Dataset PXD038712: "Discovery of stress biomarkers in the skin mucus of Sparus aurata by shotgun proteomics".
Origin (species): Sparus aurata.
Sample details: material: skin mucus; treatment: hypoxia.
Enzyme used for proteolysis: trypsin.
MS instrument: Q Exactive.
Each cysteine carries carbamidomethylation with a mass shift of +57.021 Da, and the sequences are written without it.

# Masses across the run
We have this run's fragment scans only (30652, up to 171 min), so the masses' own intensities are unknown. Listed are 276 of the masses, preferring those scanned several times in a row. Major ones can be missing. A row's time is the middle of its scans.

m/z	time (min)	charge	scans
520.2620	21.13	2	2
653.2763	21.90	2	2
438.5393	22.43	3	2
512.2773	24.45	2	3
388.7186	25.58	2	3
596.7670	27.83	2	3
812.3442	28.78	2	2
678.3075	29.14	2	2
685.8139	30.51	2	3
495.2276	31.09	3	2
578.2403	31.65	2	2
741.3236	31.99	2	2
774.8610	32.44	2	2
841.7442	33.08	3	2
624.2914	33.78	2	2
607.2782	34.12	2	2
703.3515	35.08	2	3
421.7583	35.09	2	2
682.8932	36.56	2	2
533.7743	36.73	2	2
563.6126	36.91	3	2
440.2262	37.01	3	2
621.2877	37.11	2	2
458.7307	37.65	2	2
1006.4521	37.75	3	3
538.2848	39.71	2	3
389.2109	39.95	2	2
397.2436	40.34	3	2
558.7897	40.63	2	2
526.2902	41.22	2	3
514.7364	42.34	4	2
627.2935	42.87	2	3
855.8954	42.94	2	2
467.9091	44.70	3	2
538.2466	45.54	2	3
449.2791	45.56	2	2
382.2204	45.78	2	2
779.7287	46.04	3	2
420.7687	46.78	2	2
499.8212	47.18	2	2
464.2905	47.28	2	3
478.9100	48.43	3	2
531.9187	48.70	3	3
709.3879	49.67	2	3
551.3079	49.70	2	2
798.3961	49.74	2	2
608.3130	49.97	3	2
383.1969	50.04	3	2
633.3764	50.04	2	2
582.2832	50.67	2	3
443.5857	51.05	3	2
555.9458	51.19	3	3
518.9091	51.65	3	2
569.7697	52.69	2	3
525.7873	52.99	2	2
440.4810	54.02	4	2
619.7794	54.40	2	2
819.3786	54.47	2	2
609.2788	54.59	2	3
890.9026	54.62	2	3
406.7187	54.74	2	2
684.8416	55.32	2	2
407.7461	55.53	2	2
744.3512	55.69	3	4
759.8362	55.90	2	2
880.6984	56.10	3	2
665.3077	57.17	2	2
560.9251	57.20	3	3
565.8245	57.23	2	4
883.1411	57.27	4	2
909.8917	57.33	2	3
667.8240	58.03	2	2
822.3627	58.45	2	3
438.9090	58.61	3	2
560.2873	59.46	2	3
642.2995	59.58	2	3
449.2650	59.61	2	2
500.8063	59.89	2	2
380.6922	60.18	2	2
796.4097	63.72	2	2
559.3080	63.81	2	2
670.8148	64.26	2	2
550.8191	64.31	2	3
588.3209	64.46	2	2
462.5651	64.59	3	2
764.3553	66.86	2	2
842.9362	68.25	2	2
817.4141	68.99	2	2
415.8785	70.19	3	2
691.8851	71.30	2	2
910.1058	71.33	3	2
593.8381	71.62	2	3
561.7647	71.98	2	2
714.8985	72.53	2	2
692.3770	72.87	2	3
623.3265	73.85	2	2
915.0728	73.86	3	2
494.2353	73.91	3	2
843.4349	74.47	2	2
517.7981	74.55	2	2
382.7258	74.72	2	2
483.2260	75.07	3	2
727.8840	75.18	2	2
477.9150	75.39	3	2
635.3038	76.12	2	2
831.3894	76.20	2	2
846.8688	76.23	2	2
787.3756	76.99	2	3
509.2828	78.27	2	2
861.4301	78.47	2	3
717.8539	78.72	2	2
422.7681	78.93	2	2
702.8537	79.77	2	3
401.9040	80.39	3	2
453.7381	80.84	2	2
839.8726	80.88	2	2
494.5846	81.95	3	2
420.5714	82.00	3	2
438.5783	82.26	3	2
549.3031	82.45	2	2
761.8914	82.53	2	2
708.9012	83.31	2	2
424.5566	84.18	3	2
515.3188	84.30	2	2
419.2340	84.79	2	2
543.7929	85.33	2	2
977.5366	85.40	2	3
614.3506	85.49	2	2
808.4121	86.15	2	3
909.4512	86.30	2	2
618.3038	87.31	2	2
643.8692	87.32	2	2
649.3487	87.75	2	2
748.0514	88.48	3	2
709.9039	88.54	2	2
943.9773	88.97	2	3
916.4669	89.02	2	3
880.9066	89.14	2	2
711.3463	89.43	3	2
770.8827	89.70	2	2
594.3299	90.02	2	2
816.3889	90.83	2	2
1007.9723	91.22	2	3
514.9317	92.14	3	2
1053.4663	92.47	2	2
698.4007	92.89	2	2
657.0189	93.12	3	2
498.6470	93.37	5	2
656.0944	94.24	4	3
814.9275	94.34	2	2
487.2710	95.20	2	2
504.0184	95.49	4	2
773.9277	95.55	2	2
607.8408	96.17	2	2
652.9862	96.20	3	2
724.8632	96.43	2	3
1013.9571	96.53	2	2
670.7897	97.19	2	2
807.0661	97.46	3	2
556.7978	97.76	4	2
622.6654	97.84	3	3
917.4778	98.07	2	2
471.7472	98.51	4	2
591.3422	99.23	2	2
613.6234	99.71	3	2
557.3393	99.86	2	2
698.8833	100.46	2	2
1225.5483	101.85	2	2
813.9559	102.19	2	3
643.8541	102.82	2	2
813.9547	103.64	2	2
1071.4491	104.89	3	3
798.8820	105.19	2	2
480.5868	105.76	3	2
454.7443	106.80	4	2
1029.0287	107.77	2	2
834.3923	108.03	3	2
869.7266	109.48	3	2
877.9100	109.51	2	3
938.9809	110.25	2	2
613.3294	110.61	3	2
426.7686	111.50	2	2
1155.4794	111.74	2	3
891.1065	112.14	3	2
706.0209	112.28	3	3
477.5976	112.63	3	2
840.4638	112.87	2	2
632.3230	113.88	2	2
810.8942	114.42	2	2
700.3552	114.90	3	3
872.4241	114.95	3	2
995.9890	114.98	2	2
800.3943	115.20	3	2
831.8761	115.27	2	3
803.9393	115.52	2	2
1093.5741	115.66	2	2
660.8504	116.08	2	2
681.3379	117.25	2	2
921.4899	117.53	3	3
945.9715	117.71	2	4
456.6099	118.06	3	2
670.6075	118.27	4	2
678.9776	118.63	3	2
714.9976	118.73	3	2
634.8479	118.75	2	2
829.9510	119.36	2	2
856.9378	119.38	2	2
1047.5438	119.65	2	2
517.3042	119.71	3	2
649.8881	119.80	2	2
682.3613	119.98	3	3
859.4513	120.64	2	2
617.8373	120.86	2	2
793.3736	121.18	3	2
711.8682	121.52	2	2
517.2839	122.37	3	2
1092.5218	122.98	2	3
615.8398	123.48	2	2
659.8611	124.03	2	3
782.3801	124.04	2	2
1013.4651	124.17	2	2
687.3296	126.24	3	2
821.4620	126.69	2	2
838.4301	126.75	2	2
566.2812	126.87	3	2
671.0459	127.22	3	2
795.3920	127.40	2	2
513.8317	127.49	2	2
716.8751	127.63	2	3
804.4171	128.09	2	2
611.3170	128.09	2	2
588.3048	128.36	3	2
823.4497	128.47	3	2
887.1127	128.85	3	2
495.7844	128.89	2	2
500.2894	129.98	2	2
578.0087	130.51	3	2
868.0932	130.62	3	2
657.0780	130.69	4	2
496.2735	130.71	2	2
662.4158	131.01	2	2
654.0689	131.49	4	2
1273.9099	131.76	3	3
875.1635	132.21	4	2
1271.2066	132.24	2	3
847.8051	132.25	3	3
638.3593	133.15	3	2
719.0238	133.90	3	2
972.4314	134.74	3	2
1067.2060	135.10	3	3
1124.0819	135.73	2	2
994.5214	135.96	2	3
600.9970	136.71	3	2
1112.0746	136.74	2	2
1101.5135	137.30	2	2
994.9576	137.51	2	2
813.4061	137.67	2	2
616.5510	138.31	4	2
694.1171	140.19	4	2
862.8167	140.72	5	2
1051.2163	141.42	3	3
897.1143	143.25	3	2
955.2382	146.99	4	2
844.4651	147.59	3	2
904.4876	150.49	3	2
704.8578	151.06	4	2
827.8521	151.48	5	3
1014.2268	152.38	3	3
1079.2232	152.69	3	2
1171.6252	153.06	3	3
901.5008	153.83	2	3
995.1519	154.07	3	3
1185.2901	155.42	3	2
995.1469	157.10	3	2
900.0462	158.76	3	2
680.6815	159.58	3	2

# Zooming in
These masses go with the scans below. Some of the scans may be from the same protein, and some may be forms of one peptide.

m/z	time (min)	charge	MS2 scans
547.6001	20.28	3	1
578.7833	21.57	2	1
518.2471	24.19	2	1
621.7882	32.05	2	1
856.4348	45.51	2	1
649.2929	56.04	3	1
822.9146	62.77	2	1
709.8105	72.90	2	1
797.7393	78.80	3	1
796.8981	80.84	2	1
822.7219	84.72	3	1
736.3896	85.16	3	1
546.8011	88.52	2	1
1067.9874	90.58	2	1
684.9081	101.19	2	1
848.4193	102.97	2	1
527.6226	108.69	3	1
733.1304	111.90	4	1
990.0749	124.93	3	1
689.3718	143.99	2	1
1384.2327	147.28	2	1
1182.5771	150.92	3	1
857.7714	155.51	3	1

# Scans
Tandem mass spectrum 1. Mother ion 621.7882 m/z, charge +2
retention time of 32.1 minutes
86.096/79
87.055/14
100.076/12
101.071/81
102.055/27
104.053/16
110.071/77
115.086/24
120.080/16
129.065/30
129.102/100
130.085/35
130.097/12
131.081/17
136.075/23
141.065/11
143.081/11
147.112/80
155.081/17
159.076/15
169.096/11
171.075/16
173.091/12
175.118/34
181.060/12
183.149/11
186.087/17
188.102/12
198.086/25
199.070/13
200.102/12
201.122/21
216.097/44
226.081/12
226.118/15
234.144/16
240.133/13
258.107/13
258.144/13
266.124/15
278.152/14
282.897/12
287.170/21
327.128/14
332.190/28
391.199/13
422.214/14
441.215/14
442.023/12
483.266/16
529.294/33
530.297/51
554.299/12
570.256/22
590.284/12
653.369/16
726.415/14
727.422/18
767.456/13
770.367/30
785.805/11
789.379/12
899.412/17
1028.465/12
Annotated peaks:
87.055,imm. N
101.071,imm. Q
102.055,imm. E
104.053,imm. M
129.102,y1-18
130.085,y1-17
136.075,imm. Y
147.112,y1
188.102,a2
198.086,b2-18
199.070,b2-17
216.097,b2
278.152,y2
327.128,b3-17
441.215,y3
570.256,y4
770.367,y6
899.412,y7
First choice: TNQETVEYMK
Estimated confidence: 99%

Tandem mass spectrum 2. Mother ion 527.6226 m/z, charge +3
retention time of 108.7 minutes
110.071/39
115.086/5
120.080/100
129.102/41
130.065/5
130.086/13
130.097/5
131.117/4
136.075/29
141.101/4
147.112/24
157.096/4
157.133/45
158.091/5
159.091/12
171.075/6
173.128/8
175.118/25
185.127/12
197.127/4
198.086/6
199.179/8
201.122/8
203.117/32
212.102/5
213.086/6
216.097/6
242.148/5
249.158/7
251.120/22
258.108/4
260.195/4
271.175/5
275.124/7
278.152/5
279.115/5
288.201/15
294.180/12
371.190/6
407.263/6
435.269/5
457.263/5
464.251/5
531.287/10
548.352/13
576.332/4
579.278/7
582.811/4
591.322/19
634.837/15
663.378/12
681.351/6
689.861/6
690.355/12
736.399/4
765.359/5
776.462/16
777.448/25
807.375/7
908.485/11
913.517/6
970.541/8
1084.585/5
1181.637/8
Annotated peaks:
110.071,imm. H
120.080,imm. F
157.133,a2
158.091,y1-17
175.118,y1
185.127,b2
198.086,QS-18 internal
212.102,PN internal
216.097,QS internal
242.148,LQ internal
271.175,y2-17
288.201,y2
435.269,y3
457.263,y7^2+
548.352,y4
582.811,y10-17^2+
591.322,y10^2+
634.837,y11^2+
663.378,y5
689.861,y12-18^2+
690.355,y12-17^2+
776.462,y6
913.517,y7
970.541,y8
1084.585,y9
1181.637,y10
First choice: ALQSPNGHLDLFLR
Estimated confidence: 99%

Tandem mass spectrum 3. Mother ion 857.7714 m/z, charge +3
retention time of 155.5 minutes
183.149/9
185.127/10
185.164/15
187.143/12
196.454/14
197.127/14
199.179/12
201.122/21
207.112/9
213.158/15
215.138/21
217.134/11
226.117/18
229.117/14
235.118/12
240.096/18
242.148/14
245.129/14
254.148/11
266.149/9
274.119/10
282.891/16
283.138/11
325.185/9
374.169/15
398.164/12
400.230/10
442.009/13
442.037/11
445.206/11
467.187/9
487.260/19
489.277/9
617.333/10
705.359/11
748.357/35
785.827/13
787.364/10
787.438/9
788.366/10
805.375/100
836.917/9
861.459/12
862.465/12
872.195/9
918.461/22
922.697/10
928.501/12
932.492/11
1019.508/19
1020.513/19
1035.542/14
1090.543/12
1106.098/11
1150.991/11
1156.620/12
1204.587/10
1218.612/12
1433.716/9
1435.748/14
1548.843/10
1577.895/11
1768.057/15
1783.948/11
Annotated peaks:
201.122,b2
374.169,PFE internal
400.230,y3
445.206,PFEA internal
487.260,y4
705.359,PFEAFL internal
748.357,y7
787.364,y8-18
788.366,y8-18 M+1
805.375,y8
918.461,y9
1019.508,y10
1020.513,y10 M+1
1090.543,y11
1218.612,y12
First choice: LSFPFEAFLSTLQATIGSSSSPQR
Estimated confidence: 90%

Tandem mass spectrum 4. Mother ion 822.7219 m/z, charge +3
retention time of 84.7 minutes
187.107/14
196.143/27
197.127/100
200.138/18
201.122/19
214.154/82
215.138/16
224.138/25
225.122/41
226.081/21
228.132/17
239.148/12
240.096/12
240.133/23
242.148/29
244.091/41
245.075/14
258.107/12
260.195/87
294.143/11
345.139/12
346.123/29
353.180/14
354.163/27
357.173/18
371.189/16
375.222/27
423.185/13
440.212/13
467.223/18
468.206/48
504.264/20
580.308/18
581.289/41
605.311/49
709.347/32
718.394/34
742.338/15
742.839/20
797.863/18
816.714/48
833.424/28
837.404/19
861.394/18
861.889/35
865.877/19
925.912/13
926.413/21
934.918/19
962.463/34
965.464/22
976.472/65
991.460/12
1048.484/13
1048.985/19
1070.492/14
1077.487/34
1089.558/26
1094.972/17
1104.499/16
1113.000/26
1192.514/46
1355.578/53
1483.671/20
Annotated peaks:
197.127,IT-18 internal
200.138,NL-28 internal
214.154,a2
215.138,IT internal
224.138,b2-18
225.122,b2-17
226.081,EN-18 internal
228.132,NL internal
240.096,EQ-18 internal
242.148,b2
244.091,EN internal
245.075,DE internal
258.107,EQ internal
260.195,y2
346.123,TED internal
353.180,b3-18
354.163,b3-17
357.173,LEN internal
371.189,b3
375.222,y3
467.223,b4-18
468.206,b4-17
504.264,y4
580.308,b5-18
581.289,b5-17
605.311,y5
709.347,b6-18
718.394,y6
742.338,y12^2+
742.839,y12^2+ M+1
816.714,p-18^3+
833.424,y7
837.404,b7-18
861.394,y14-18^2+
861.889,y14-17^2+
865.877,b14-18^2+
925.912,y15-18^2+
926.413,y15-17^2+
934.918,y15^2+
962.463,y8
965.464,b8-18
991.460,y16^2+
1048.484,y17^2+
1048.985,y17^2+ M+1
1077.487,y9
1094.972,b18-18^2+
1104.499,y18-17^2+
1113.000,y18^2+
1192.514,y10
1355.578,y11
1483.671,y12
First choice: QLENLEQQKYDDEDITEDIK
Estimated confidence: 99%

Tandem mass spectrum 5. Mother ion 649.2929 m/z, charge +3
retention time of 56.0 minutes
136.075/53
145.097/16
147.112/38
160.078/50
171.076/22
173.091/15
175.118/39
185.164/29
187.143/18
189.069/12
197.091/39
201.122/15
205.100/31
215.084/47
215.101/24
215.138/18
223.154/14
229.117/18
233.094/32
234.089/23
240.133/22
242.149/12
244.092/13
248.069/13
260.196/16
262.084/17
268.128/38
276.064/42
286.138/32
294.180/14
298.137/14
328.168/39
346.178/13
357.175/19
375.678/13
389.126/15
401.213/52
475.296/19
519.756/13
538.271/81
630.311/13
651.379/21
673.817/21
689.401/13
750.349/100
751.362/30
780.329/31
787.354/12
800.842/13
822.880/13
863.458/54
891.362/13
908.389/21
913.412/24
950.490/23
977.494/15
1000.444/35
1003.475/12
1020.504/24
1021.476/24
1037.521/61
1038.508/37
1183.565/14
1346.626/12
Annotated peaks:
136.075,imm. Y
175.118,y1
205.100,a2
215.084,b2-18
233.094,b2
328.168,b3-18
346.178,b3
375.678,y6^2+
401.213,y3
538.271,y4
750.349,y6
800.842,y13^2+
913.412,y7
1000.444,y8
First choice: MTLVEEDQSYPDHPER
Estimated confidence: 99%
Looks chimeric with: CTSSPDYLISR, charge 2, m/z 649.81; its peaks: b2 262.084, y5 651.379, y7 863.458, y8 950.490, y9 1037.521

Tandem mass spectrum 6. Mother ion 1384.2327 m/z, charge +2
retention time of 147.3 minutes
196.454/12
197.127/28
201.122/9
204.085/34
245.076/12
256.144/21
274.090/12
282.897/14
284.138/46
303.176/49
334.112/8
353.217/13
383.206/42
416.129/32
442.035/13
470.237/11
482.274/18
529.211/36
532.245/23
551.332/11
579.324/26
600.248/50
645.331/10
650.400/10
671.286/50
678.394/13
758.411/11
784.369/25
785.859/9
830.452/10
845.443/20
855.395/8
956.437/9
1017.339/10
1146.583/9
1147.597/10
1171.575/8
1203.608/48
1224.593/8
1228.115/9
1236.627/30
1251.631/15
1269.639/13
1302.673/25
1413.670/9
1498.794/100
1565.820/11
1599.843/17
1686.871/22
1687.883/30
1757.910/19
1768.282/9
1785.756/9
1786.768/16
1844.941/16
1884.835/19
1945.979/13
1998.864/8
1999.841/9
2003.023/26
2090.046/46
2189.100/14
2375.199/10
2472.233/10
Annotated peaks:
197.127,b2
201.122,LS internal
256.144,PW-28 internal
284.138,PW internal
303.176,y2
353.217,PVVG internal
383.206,VPW internal
470.237,PWVS internal
482.274,VPWV internal
532.245,y4
551.332,a5
579.324,b5
645.331,y5
650.400,a6
678.394,b6
758.411,y6
845.443,y7
1146.583,y10
1147.597,y10 M+1
1203.608,y11
1228.115,y24-17^2+
1236.627,y24^2+
1251.631,b13-18
1269.639,b13
1302.673,y12
1498.794,y14
1599.843,y15
1686.871,y16
1687.883,y16 M+1
1757.910,y17
1844.941,y18
1945.979,y19
2003.023,y20
2090.046,y21
2189.100,y22
2375.199,y23
2472.233,y24
First choice: VPVPWVSGTSASTPVVGGMLSLINDQR
Estimated confidence: 99%

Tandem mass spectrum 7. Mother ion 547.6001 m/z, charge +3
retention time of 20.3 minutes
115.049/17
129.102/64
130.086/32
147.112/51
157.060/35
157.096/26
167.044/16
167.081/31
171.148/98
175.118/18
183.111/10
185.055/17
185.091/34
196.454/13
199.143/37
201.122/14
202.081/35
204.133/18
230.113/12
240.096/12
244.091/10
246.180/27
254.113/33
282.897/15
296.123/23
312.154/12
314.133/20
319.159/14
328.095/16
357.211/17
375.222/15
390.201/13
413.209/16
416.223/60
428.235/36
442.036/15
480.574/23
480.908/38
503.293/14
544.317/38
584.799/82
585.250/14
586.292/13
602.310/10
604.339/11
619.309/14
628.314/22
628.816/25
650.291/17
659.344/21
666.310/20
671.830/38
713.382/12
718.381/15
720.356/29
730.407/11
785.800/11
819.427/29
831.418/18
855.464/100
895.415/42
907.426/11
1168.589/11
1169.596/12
Annotated peaks:
175.118,y1
185.055,b2-17
202.081,b2
296.123,PSE-18 internal
312.154,PVD internal
314.133,PSE internal
416.223,y4
428.235,y8^2+
480.574,y14^3+
480.908,y14^3+ M+1
544.317,y5
584.799,y11^2+
585.250,PSSPSE internal
619.309,y12-18^2+
628.314,y12^2+
628.816,y12^2+ M+1
659.344,y6
671.830,y13^2+
720.356,y14^2+
855.464,y8
1168.589,y11
1169.596,y11 M+1
First choice: SNPSSPSEPVDKPGSR
Estimated confidence: 99%

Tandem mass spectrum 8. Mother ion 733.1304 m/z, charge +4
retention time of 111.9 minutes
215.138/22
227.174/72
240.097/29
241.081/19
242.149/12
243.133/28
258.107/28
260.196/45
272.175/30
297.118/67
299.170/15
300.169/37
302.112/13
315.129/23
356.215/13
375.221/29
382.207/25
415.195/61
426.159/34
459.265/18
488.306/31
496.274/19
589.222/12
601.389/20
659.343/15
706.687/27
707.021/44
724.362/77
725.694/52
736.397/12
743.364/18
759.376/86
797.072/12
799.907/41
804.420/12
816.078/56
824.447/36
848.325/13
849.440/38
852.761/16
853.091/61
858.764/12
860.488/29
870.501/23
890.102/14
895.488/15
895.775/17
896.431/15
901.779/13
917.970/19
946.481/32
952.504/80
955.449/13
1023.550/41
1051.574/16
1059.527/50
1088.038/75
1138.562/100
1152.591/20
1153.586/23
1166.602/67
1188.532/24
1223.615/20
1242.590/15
Annotated peaks:
227.174,b2
297.118,EQG-18 internal
299.170,QGI internal
315.129,EQG internal
356.215,b3
459.265,y4
659.343,y6
706.687,y19^3+
707.021,y19^3+ M+1
725.694,y20^3+
743.364,y13^2+
759.376,y21^3+
797.072,y22^3+
799.907,y14^2+
816.078,y23^3+
849.440,y15^2+
858.764,y24^3+
901.779,y25^3+
917.970,y16^2+
946.481,y17^2+
1059.527,y19^2+
1088.038,y20^2+
1138.562,y21^2+
1223.615,y23^2+
1242.590,y11
First choice: ILEQGITGPEGHVLSRPEEVEAEAVNR
Estimated confidence: 99%

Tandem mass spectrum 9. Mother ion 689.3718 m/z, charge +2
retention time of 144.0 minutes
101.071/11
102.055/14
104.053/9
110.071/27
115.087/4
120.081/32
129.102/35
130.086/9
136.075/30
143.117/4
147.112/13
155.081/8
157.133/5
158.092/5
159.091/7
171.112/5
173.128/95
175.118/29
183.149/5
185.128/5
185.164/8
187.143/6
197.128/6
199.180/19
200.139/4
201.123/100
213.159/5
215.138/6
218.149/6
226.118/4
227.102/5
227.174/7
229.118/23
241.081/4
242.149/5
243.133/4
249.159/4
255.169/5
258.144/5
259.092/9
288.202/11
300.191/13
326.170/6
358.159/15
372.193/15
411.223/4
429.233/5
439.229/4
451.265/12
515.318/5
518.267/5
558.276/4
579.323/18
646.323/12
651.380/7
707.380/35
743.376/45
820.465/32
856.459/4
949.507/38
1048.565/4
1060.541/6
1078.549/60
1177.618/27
Annotated peaks:
101.071,imm. Q
102.055,imm. E
136.075,imm. Y
158.092,y1-17
173.128,a2
175.118,y1
185.164,LV-28 internal
201.123,b2
213.159,LV internal
215.138,EI-28 internal
229.118,VE internal
241.081,EE-18 internal
242.149,IQ internal
243.133,EI internal
259.092,EE internal
288.202,y2
300.191,b3
358.159,VEE internal
411.223,b4-18
429.233,b4
451.265,y3
558.276,b5
579.323,y4
707.380,y5
820.465,y6
949.507,y7
1060.541,y8-18
1078.549,y8
1177.618,y9
First choice: SLVEEIQQYLR
Estimated confidence: 99%

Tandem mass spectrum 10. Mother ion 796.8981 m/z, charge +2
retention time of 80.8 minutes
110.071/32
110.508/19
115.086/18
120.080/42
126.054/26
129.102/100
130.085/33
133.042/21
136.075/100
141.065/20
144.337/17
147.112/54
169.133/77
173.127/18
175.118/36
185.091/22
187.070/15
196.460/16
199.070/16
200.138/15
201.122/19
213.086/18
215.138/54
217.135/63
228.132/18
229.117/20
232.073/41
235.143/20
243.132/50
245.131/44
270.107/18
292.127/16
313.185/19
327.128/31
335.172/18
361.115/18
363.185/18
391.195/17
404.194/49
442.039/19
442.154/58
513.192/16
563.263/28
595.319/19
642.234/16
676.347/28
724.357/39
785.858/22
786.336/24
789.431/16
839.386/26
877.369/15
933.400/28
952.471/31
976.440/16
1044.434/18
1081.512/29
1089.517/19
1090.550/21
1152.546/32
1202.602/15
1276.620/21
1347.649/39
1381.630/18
Annotated peaks:
129.102,y1-18
130.085,y1-17
147.112,y1
217.135,a2
245.131,b2
363.185,y3
563.263,y5
676.347,y6
789.431,y7
1090.550,y10
1276.620,y12
1347.649,y13
First choice: IMAGESDVIIAESEK picked at isotope +1
Estimated confidence: 90%
Looks chimeric with: VYQLLVNETEPCK, charge 2, m/z 796.90; its peaks: b3 391.195, y3 404.194, y7 877.369, y8 976.440, y9 1089.517, y10 1202.602

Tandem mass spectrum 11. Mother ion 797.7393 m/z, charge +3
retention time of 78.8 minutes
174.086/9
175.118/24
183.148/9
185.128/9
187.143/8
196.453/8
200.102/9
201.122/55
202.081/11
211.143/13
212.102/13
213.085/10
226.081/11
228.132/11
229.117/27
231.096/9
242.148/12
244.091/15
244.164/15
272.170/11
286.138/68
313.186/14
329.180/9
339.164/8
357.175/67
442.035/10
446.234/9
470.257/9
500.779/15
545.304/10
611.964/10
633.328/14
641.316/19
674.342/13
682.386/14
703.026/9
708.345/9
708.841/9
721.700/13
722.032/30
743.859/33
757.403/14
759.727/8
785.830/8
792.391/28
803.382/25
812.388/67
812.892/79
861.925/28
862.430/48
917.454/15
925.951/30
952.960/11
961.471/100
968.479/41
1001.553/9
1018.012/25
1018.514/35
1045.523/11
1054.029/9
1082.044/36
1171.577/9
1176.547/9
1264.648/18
Annotated peaks:
175.118,y1
185.128,AI internal
200.102,AQ internal
201.122,a2
226.081,EN-18 internal
228.132,QV internal
229.117,b2
242.148,LGA internal
244.091,EN internal
286.138,b3
313.186,IAQ internal
329.180,a4
339.164,b4-18
357.175,b4
470.257,b5
500.779,y8^2+
708.345,y12^2+
708.841,y12^2+ M+1
721.700,y20^3+
722.032,y20^3+ M+1
743.859,y13^2+
803.382,y14-18^2+
812.388,y14^2+
812.892,y14^2+ M+1
861.925,y15^2+
862.430,y15^2+ M+1
925.951,y16^2+
952.960,y17-17^2+
961.471,y17^2+
1018.012,y18^2+
1018.514,y18^2+ M+1
1082.044,y20^2+
First choice: DLGAIAQVHAENGDIVAEEQRR
Estimated confidence: 99%

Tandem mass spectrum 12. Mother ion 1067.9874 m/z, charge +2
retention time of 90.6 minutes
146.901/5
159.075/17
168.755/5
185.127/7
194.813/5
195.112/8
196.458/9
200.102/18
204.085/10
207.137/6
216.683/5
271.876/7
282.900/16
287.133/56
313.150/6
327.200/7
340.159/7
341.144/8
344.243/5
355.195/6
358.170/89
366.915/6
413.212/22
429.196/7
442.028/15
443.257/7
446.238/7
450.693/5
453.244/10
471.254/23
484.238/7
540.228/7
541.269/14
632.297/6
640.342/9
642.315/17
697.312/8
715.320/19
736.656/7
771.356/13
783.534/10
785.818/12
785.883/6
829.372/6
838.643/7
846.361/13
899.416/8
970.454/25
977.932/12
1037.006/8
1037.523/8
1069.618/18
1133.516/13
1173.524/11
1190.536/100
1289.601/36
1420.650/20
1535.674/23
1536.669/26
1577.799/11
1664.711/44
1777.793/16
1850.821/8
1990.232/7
Annotated peaks:
159.075,b2
185.127,AI internal
200.102,AQ internal
287.133,b3
340.159,b4-18
341.144,b4-17
358.170,b4
413.212,y3
429.196,AIED internal
443.257,a5
453.244,b5-18
471.254,b5
541.269,y4
642.315,y5
697.312,b7-18
715.320,b7
771.356,y6
846.361,b8
899.416,y7
970.454,y8
1133.516,y9
1190.536,y10
1289.601,y11
1420.650,y12
1535.674,y13
1536.669,y13 M+1
1664.711,y14
1777.793,y15
First choice: SAQAIEDMVGYAQETQHEK
Estimated confidence: 99%

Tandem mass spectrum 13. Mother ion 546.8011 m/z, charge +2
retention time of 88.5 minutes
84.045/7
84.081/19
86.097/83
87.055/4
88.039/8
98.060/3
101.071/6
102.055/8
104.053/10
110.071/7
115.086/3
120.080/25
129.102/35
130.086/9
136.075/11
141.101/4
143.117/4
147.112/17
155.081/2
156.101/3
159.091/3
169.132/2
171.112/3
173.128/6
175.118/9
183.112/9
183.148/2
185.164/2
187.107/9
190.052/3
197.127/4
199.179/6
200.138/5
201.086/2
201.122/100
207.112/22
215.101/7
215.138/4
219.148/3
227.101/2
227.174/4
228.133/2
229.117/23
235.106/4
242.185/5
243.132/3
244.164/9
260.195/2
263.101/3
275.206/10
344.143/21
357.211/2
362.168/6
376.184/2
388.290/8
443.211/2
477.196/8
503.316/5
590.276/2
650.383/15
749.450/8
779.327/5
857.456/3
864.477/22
Annotated peaks:
84.081,imm. K-17
86.097,imm. L/I
88.039,a1
120.080,imm. F
129.102,y1-18
130.086,y1-17
147.112,y1
187.107,DV-28 internal
201.122,a2
215.101,DV internal
229.117,b2
235.106,FD-28 internal
242.185,LK internal
263.101,FD internal
275.206,y2
344.143,b3
357.211,DLK internal
362.168,DVF internal
376.184,FDL internal
388.290,y3
443.211,b4
477.196,DVFD internal
503.316,y4
590.276,b5
650.383,y5
749.450,y6
864.477,y7
First choice: DLDVFDLKK
Estimated confidence: 99%

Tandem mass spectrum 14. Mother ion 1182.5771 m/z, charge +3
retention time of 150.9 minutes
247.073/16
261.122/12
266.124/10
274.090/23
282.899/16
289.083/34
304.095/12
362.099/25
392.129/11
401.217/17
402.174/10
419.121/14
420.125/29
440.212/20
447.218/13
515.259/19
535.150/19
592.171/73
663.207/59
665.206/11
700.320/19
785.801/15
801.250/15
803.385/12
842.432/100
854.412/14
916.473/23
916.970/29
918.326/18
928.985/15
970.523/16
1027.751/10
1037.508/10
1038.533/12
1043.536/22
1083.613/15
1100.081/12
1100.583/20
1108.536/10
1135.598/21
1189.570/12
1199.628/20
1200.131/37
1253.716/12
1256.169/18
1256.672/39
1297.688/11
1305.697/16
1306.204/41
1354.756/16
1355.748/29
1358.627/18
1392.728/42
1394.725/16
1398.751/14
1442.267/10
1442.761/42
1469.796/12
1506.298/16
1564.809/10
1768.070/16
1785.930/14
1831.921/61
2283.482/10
Annotated peaks:
247.073,DM internal
289.083,b2
304.095,MDG internal
362.099,DMD internal
392.129,a3
419.121,DMDG internal
420.125,b3
535.150,b4
592.171,b5
663.207,b6
842.432,y7
918.326,b9-18
928.985,y17^2+
970.523,y8
1043.536,y19^2+
1083.613,y9
1100.081,y20^2+
1100.583,y20^2+ M+1
1135.598,y21^2+
1199.628,y22^2+
1200.131,y22^2+ M+1
1253.716,y11
1256.169,y23^2+
1256.672,y23^2+ M+1
1305.697,y24^2+
1306.204,y24^2+ M+1
1354.756,y12
1398.751,y26^2+
1442.267,y27^2+
1469.796,y13
1506.298,y29^2+
1785.930,y16
First choice: [Acetyl]-MDMDGASSVVLQALTQATSQDTAVLKPAEEQLR
Estimated confidence: 90%

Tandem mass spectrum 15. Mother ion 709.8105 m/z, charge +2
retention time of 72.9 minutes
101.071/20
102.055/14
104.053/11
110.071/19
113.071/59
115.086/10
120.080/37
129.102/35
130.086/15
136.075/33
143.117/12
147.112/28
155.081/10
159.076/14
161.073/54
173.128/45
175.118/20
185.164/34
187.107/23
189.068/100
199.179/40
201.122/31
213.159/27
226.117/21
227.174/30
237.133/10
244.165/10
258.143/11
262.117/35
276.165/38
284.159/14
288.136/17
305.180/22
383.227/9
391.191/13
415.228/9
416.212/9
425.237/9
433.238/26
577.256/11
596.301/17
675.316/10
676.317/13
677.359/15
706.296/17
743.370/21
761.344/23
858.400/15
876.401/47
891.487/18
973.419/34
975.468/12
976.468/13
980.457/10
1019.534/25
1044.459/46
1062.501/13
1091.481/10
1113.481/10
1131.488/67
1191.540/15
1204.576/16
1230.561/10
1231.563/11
Annotated peaks:
101.071,imm. Q
104.053,imm. M
120.080,imm. F
129.102,y1-18
130.086,y1-17
136.075,imm. Y
147.112,y1
161.073,a2
189.068,b2
258.143,VSA internal
288.136,b3
305.180,y3
415.228,y4-18
416.212,y4-17
433.238,y4
596.301,y5
743.370,y6
858.400,y7
973.419,y8
1044.459,y9
1113.481,y10-18
1131.488,y10
1230.561,y11
1231.563,y11 M+1
First choice: GMVSADDFYQGTK
Estimated confidence: 90%

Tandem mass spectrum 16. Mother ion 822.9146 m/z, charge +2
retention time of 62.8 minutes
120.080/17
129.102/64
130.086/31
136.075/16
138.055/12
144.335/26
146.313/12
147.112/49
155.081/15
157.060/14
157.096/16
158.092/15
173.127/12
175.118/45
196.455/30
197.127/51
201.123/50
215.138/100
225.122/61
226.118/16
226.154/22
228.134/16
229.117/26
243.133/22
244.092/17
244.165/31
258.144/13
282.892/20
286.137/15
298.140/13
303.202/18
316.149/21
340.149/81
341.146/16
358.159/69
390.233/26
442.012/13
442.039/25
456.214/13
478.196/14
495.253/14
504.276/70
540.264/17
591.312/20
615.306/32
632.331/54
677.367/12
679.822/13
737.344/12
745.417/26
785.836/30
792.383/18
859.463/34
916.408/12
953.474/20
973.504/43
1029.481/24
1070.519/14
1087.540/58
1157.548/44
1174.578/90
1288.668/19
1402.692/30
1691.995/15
Annotated peaks:
129.102,y1-18
130.086,y1-17
147.112,y1
157.096,GV internal
173.127,LS-28 internal
201.123,LS internal
215.138,a2
225.122,b2-18
228.134,NL internal
229.117,LD internal
243.133,b2
298.140,DLS-18 internal
303.202,y3
316.149,DLS internal
340.149,b3-18
358.159,b3
390.233,y4
504.276,y5
540.264,b5-18
615.306,y6-17
632.331,y6
745.417,y7
859.463,y8
973.504,y9
1070.519,y10-17
1087.540,y10
1157.548,y11-17
1174.578,y11
1402.692,y13
First choice: ELDLSNNNLQNSGVK
Estimated confidence: 99%

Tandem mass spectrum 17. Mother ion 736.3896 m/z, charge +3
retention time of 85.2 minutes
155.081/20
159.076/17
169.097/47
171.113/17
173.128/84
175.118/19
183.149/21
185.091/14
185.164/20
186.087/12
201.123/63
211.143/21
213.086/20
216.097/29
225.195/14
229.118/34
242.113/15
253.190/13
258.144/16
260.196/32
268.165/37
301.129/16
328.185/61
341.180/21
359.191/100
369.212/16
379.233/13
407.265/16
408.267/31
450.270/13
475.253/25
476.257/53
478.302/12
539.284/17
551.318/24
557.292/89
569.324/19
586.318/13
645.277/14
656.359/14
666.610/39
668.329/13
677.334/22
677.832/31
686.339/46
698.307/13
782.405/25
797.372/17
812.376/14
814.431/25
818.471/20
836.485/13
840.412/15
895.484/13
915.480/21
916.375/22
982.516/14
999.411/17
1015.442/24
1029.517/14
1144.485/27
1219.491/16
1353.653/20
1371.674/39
Annotated peaks:
155.081,PG internal
159.076,GT internal
169.097,PA internal
171.113,AV internal
173.128,a2
183.149,PI-28 internal
185.091,PD-28 internal
201.123,b2
211.143,PI internal
213.086,PD internal
216.097,TN internal
242.113,PGS internal
258.144,b3
268.165,PAV internal
341.180,b4-18
359.191,b4
369.212,GTPI internal
379.233,PIPA internal
478.302,PIPAV internal
539.284,y5-18
551.318,b6-18
557.292,y5
569.324,b6
656.359,y6
677.334,y14-18^2+
677.832,y14-17^2+
686.339,y14^2+
814.431,y8
818.471,b9-18
836.485,b9
915.480,y9
1029.517,y10
1353.653,y14-18
1371.674,y14
First choice: TVGTPIPAVPGSTNTGTVPTPDK
Estimated confidence: 90%

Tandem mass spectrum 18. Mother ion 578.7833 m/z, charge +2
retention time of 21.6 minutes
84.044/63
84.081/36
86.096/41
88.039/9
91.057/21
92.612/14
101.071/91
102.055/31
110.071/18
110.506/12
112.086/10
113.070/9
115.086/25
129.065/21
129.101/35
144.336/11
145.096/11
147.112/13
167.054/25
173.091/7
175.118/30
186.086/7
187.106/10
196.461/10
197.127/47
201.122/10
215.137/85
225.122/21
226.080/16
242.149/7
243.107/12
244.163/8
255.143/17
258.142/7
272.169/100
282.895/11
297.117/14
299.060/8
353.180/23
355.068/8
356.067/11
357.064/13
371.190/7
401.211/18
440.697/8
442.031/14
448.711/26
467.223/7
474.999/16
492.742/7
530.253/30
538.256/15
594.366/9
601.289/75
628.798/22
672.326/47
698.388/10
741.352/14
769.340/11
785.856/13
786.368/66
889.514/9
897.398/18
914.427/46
Annotated peaks:
84.044,imm. E-18
86.096,imm. L/I
101.071,imm. Q
102.055,a1
112.086,imm. R-17
175.118,y1
186.086,NA internal
215.137,a2
225.122,b2-18
242.149,IQ internal
243.107,QN internal
255.143,y2-17
272.169,y2
353.180,b3-18
371.190,b3
401.211,y3
448.711,y8-18^2+
467.223,b4-18
530.253,y4
538.256,b5-18
601.289,y5
672.326,y6
769.340,y7-17
786.368,y7
897.398,y8-17
914.427,y8
First choice: EIQNAAEEPR
Estimated confidence: 99%

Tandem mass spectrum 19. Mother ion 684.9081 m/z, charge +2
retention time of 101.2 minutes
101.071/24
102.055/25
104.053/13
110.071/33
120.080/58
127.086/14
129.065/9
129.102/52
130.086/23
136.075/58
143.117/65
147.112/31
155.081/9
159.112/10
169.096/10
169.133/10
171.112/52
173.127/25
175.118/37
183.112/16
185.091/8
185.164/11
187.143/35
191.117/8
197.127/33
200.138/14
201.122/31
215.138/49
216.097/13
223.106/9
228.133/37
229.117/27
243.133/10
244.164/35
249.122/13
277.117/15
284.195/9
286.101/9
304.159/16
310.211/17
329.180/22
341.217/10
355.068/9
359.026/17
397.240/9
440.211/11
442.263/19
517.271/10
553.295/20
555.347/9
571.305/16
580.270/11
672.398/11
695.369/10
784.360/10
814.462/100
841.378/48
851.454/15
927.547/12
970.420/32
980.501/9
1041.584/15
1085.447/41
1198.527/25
Annotated peaks:
129.102,y1-18
130.086,y1-17
147.112,y1
187.143,a2
197.127,b2-18
215.138,b2
244.164,y2
310.211,b3-18
329.180,TLN internal
341.217,LNL internal
442.263,b4
555.347,b5
571.305,PASTTL internal
814.462,y8
927.547,y9
1041.584,y10
First choice: LTLNLPASTTLPK
Estimated confidence: 99%
Looks chimeric with: AVLDEGGFFEER, charge 2, m/z 684.82; its peaks: b2 171.112, y1 175.118, b3 284.195, y2 304.159, y4 580.270, y6 784.360, y7 841.378, y8 970.420, y9 1085.447, y10 1198.527

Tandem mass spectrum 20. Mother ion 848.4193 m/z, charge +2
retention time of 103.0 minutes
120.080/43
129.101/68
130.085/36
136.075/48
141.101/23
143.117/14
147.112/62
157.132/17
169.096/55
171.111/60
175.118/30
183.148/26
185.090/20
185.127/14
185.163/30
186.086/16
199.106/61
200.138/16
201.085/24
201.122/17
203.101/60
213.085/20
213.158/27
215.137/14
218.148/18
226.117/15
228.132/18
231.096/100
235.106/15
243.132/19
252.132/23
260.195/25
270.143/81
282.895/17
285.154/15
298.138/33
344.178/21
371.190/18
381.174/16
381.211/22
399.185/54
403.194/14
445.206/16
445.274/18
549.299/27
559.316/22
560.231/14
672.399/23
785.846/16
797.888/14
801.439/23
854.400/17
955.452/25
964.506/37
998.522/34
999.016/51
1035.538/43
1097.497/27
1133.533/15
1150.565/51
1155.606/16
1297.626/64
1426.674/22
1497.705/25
Annotated peaks:
120.080,imm. F
129.101,y1-18
130.085,y1-17
136.075,imm. Y
141.101,PA-28 internal
147.112,y1
157.132,AI-28 internal
169.096,PA internal
171.111,a2
185.127,AI internal
186.086,NA internal
199.106,b2
200.138,LN-28 internal
201.085,AE internal
215.137,EL-28 internal
228.132,LN internal
235.106,AY internal
243.132,EL internal
252.132,b3-18
260.195,y2
270.143,b3
298.138,PAE internal
371.190,a4
381.174,b4-18
399.185,b4
445.206,PAEF internal
445.274,y4
559.316,y5
560.231,PAEFD internal
672.399,y6
797.888,y14^2+
801.439,y7
964.506,y8
1035.538,y9
1133.533,y10-17
1150.565,y10
1297.626,y11
1426.674,y12
1497.705,y13
First choice: TPAEFDAYELNNAIK
Estimated confidence: 90%

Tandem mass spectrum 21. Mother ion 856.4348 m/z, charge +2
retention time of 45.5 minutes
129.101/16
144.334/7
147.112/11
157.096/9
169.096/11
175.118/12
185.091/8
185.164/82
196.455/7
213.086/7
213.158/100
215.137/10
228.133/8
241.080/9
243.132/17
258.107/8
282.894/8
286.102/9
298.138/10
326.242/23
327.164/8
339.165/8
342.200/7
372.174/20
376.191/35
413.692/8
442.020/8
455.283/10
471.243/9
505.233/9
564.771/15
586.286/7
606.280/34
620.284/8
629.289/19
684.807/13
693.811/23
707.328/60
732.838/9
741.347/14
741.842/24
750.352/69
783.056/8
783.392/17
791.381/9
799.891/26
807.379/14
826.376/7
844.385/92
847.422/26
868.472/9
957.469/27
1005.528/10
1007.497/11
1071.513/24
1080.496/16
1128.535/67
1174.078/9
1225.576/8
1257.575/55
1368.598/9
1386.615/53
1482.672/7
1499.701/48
Annotated peaks:
175.118,y1
185.164,a2
213.158,b2
215.137,LE-28 internal
228.133,NL internal
243.132,LE internal
326.242,b3
342.200,VLE internal
372.174,LEE internal
376.191,y4
413.692,y8-18^2+
455.283,b4
471.243,VLEE internal
505.233,y5
564.771,y11^2+
606.280,y6
620.284,y12-18^2+
629.289,y12^2+
684.807,y13-18^2+
693.811,y13^2+
707.328,y7
741.347,y14-18^2+
741.842,y14-17^2+
750.352,y14^2+
791.381,y15-17^2+
799.891,y15^2+
826.376,y8-18
844.385,y8
847.422,p-18^2+
868.472,b8
957.469,y9
1005.528,b9
1071.513,y10
1128.535,y11
1257.575,y12
1368.598,y13-18
1386.615,y13
1482.672,y14-17
1499.701,y14
First choice: IVLEEGNLHTTEGSGR
Estimated confidence: 99%

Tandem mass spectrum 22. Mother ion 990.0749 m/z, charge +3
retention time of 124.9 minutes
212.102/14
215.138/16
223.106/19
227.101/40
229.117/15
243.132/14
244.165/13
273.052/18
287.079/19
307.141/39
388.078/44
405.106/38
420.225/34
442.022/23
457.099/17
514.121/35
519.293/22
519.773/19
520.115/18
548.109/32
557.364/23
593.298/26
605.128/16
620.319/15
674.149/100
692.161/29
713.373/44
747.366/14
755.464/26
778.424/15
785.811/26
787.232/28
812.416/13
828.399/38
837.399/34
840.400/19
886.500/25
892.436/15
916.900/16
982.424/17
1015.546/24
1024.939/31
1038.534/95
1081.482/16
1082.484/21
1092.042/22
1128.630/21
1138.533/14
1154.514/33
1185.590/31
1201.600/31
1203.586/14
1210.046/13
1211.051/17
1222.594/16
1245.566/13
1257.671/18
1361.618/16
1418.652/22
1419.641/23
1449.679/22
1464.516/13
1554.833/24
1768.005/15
Annotated peaks: none made
First choice: unidentified

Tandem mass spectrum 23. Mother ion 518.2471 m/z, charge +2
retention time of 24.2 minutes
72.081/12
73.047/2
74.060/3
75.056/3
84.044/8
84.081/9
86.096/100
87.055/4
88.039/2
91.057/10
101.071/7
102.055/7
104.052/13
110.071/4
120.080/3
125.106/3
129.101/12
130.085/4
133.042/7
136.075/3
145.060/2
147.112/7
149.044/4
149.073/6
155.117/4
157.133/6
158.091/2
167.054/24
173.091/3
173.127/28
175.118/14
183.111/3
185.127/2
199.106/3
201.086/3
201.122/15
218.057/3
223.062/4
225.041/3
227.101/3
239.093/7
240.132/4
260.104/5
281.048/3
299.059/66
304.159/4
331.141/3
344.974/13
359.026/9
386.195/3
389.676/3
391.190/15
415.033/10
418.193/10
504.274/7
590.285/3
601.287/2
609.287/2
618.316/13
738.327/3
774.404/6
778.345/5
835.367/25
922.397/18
Annotated peaks:
84.044,imm. E-18
86.096,imm. L/I
87.055,imm. N
102.055,imm. E
133.042,imm. C(cam)
145.060,SG internal
158.091,y1-17
173.127,a2
175.118,y1
183.111,b2-18
201.122,b2
218.057,GC internal
240.132,b3-18
304.159,y2
389.676,y6^2+
391.190,y3
504.274,y4
601.287,y5-17
618.316,y5
778.345,y6
835.367,y7
922.397,y8
First choice: LSGCNLSER
Estimated confidence: 99%

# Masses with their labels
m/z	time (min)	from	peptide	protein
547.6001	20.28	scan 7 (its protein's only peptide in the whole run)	SNPSSPSEPVDKPGSR	KCTD2 (rests on one peptide)
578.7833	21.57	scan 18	EIQNAAEEPR	USP47
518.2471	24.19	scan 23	LSGCNLSER	B30.2/SPRY domain-containing protein (A0A671WV91)
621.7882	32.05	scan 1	TNQETVEYMK	a variant or close relative of B30.2/SPRY domain-containing protein (A0A671WV91)
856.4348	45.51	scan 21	IVLEEGNLHTTEGSGR	DPYSL2
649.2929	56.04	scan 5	MTLVEEDQSYPDHPER	a variant or close relative of B30.2/SPRY domain-containing protein (A0A671WV91)
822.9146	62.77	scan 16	ELDLSNNNLQNSGVK	a variant or close relative of B30.2/SPRY domain-containing protein (A0A671WV91)
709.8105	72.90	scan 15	GMVSADDFYQGTK	DPYSL2
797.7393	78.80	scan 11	DLGAIAQVHAENGDIVAEEQRR	DPYSL2
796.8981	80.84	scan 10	IMAGESDVIIAESEK picked at isotope +1	SEC31A
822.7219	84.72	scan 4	QLENLEQQKYDDEDITEDIK	ATP6V1H
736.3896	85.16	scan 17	TVGTPIPAVPGSTNTGTVPTPDK	PSMD1
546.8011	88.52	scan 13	DLDVFDLKK	B30.2/SPRY domain-containing protein (A0A671WV91)
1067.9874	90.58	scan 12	SAQAIEDMVGYAQETQHEK	PSMD1
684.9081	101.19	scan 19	LTLNLPASTTLPK	USP47
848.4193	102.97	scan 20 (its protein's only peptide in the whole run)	TPAEFDAYELNNAIK	ANXA11 (rests on one peptide)
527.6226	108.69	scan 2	ALQSPNGHLDLFLR	B30.2/SPRY domain-containing protein (A0A671WV91)
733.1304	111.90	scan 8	ILEQGITGPEGHVLSRPEEVEAEAVNR	DPYSL2
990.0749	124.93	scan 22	unassigned	-
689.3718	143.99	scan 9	SLVEEIQQYLR	a variant or close relative of B30.2/SPRY domain-containing protein (A0A671WV91)
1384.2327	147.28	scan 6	VPVPWVSGTSASTPVVGGMLSLINDQR	TPP1
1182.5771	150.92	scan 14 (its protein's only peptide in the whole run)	[Acetyl]-MDMDGASSVVLQALTQATSQDTAVLKPAEEQLR	IPO11 (rests on one peptide)
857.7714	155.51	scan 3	LSFPFEAFLSTLQATIGSSSSPQR	UBE3C

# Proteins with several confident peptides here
- Scans 1, 2, 5, 9, 13, 16 and 23: 7 peptides of B30.2/SPRY domain-containing protein (LOC115577963, A0A671WV91) or of its close relatives.
- Scans 8, 11, 15 and 21: 4 peptides of Dihydropyrimidinase like 2b (DPYSL2, A0A671Z2J7). These scans cover residues 167-179, 275-323 and 537-552 of its 658 residues.
- Scans 12 and 17: 2 peptides of 26S proteasome non-ATPase regulatory subunit 1 (PSMD1, A0A671Z486). These scans cover residues 271-293 and 526-544 of its 961 residues.
- Scans 18 and 19: 2 peptides of Ubiquitin carboxyl-terminal hydrolase 47 (USP47, A0A671XKK5). These scans cover residues 15-24 and 42-54 of its 1370 residues.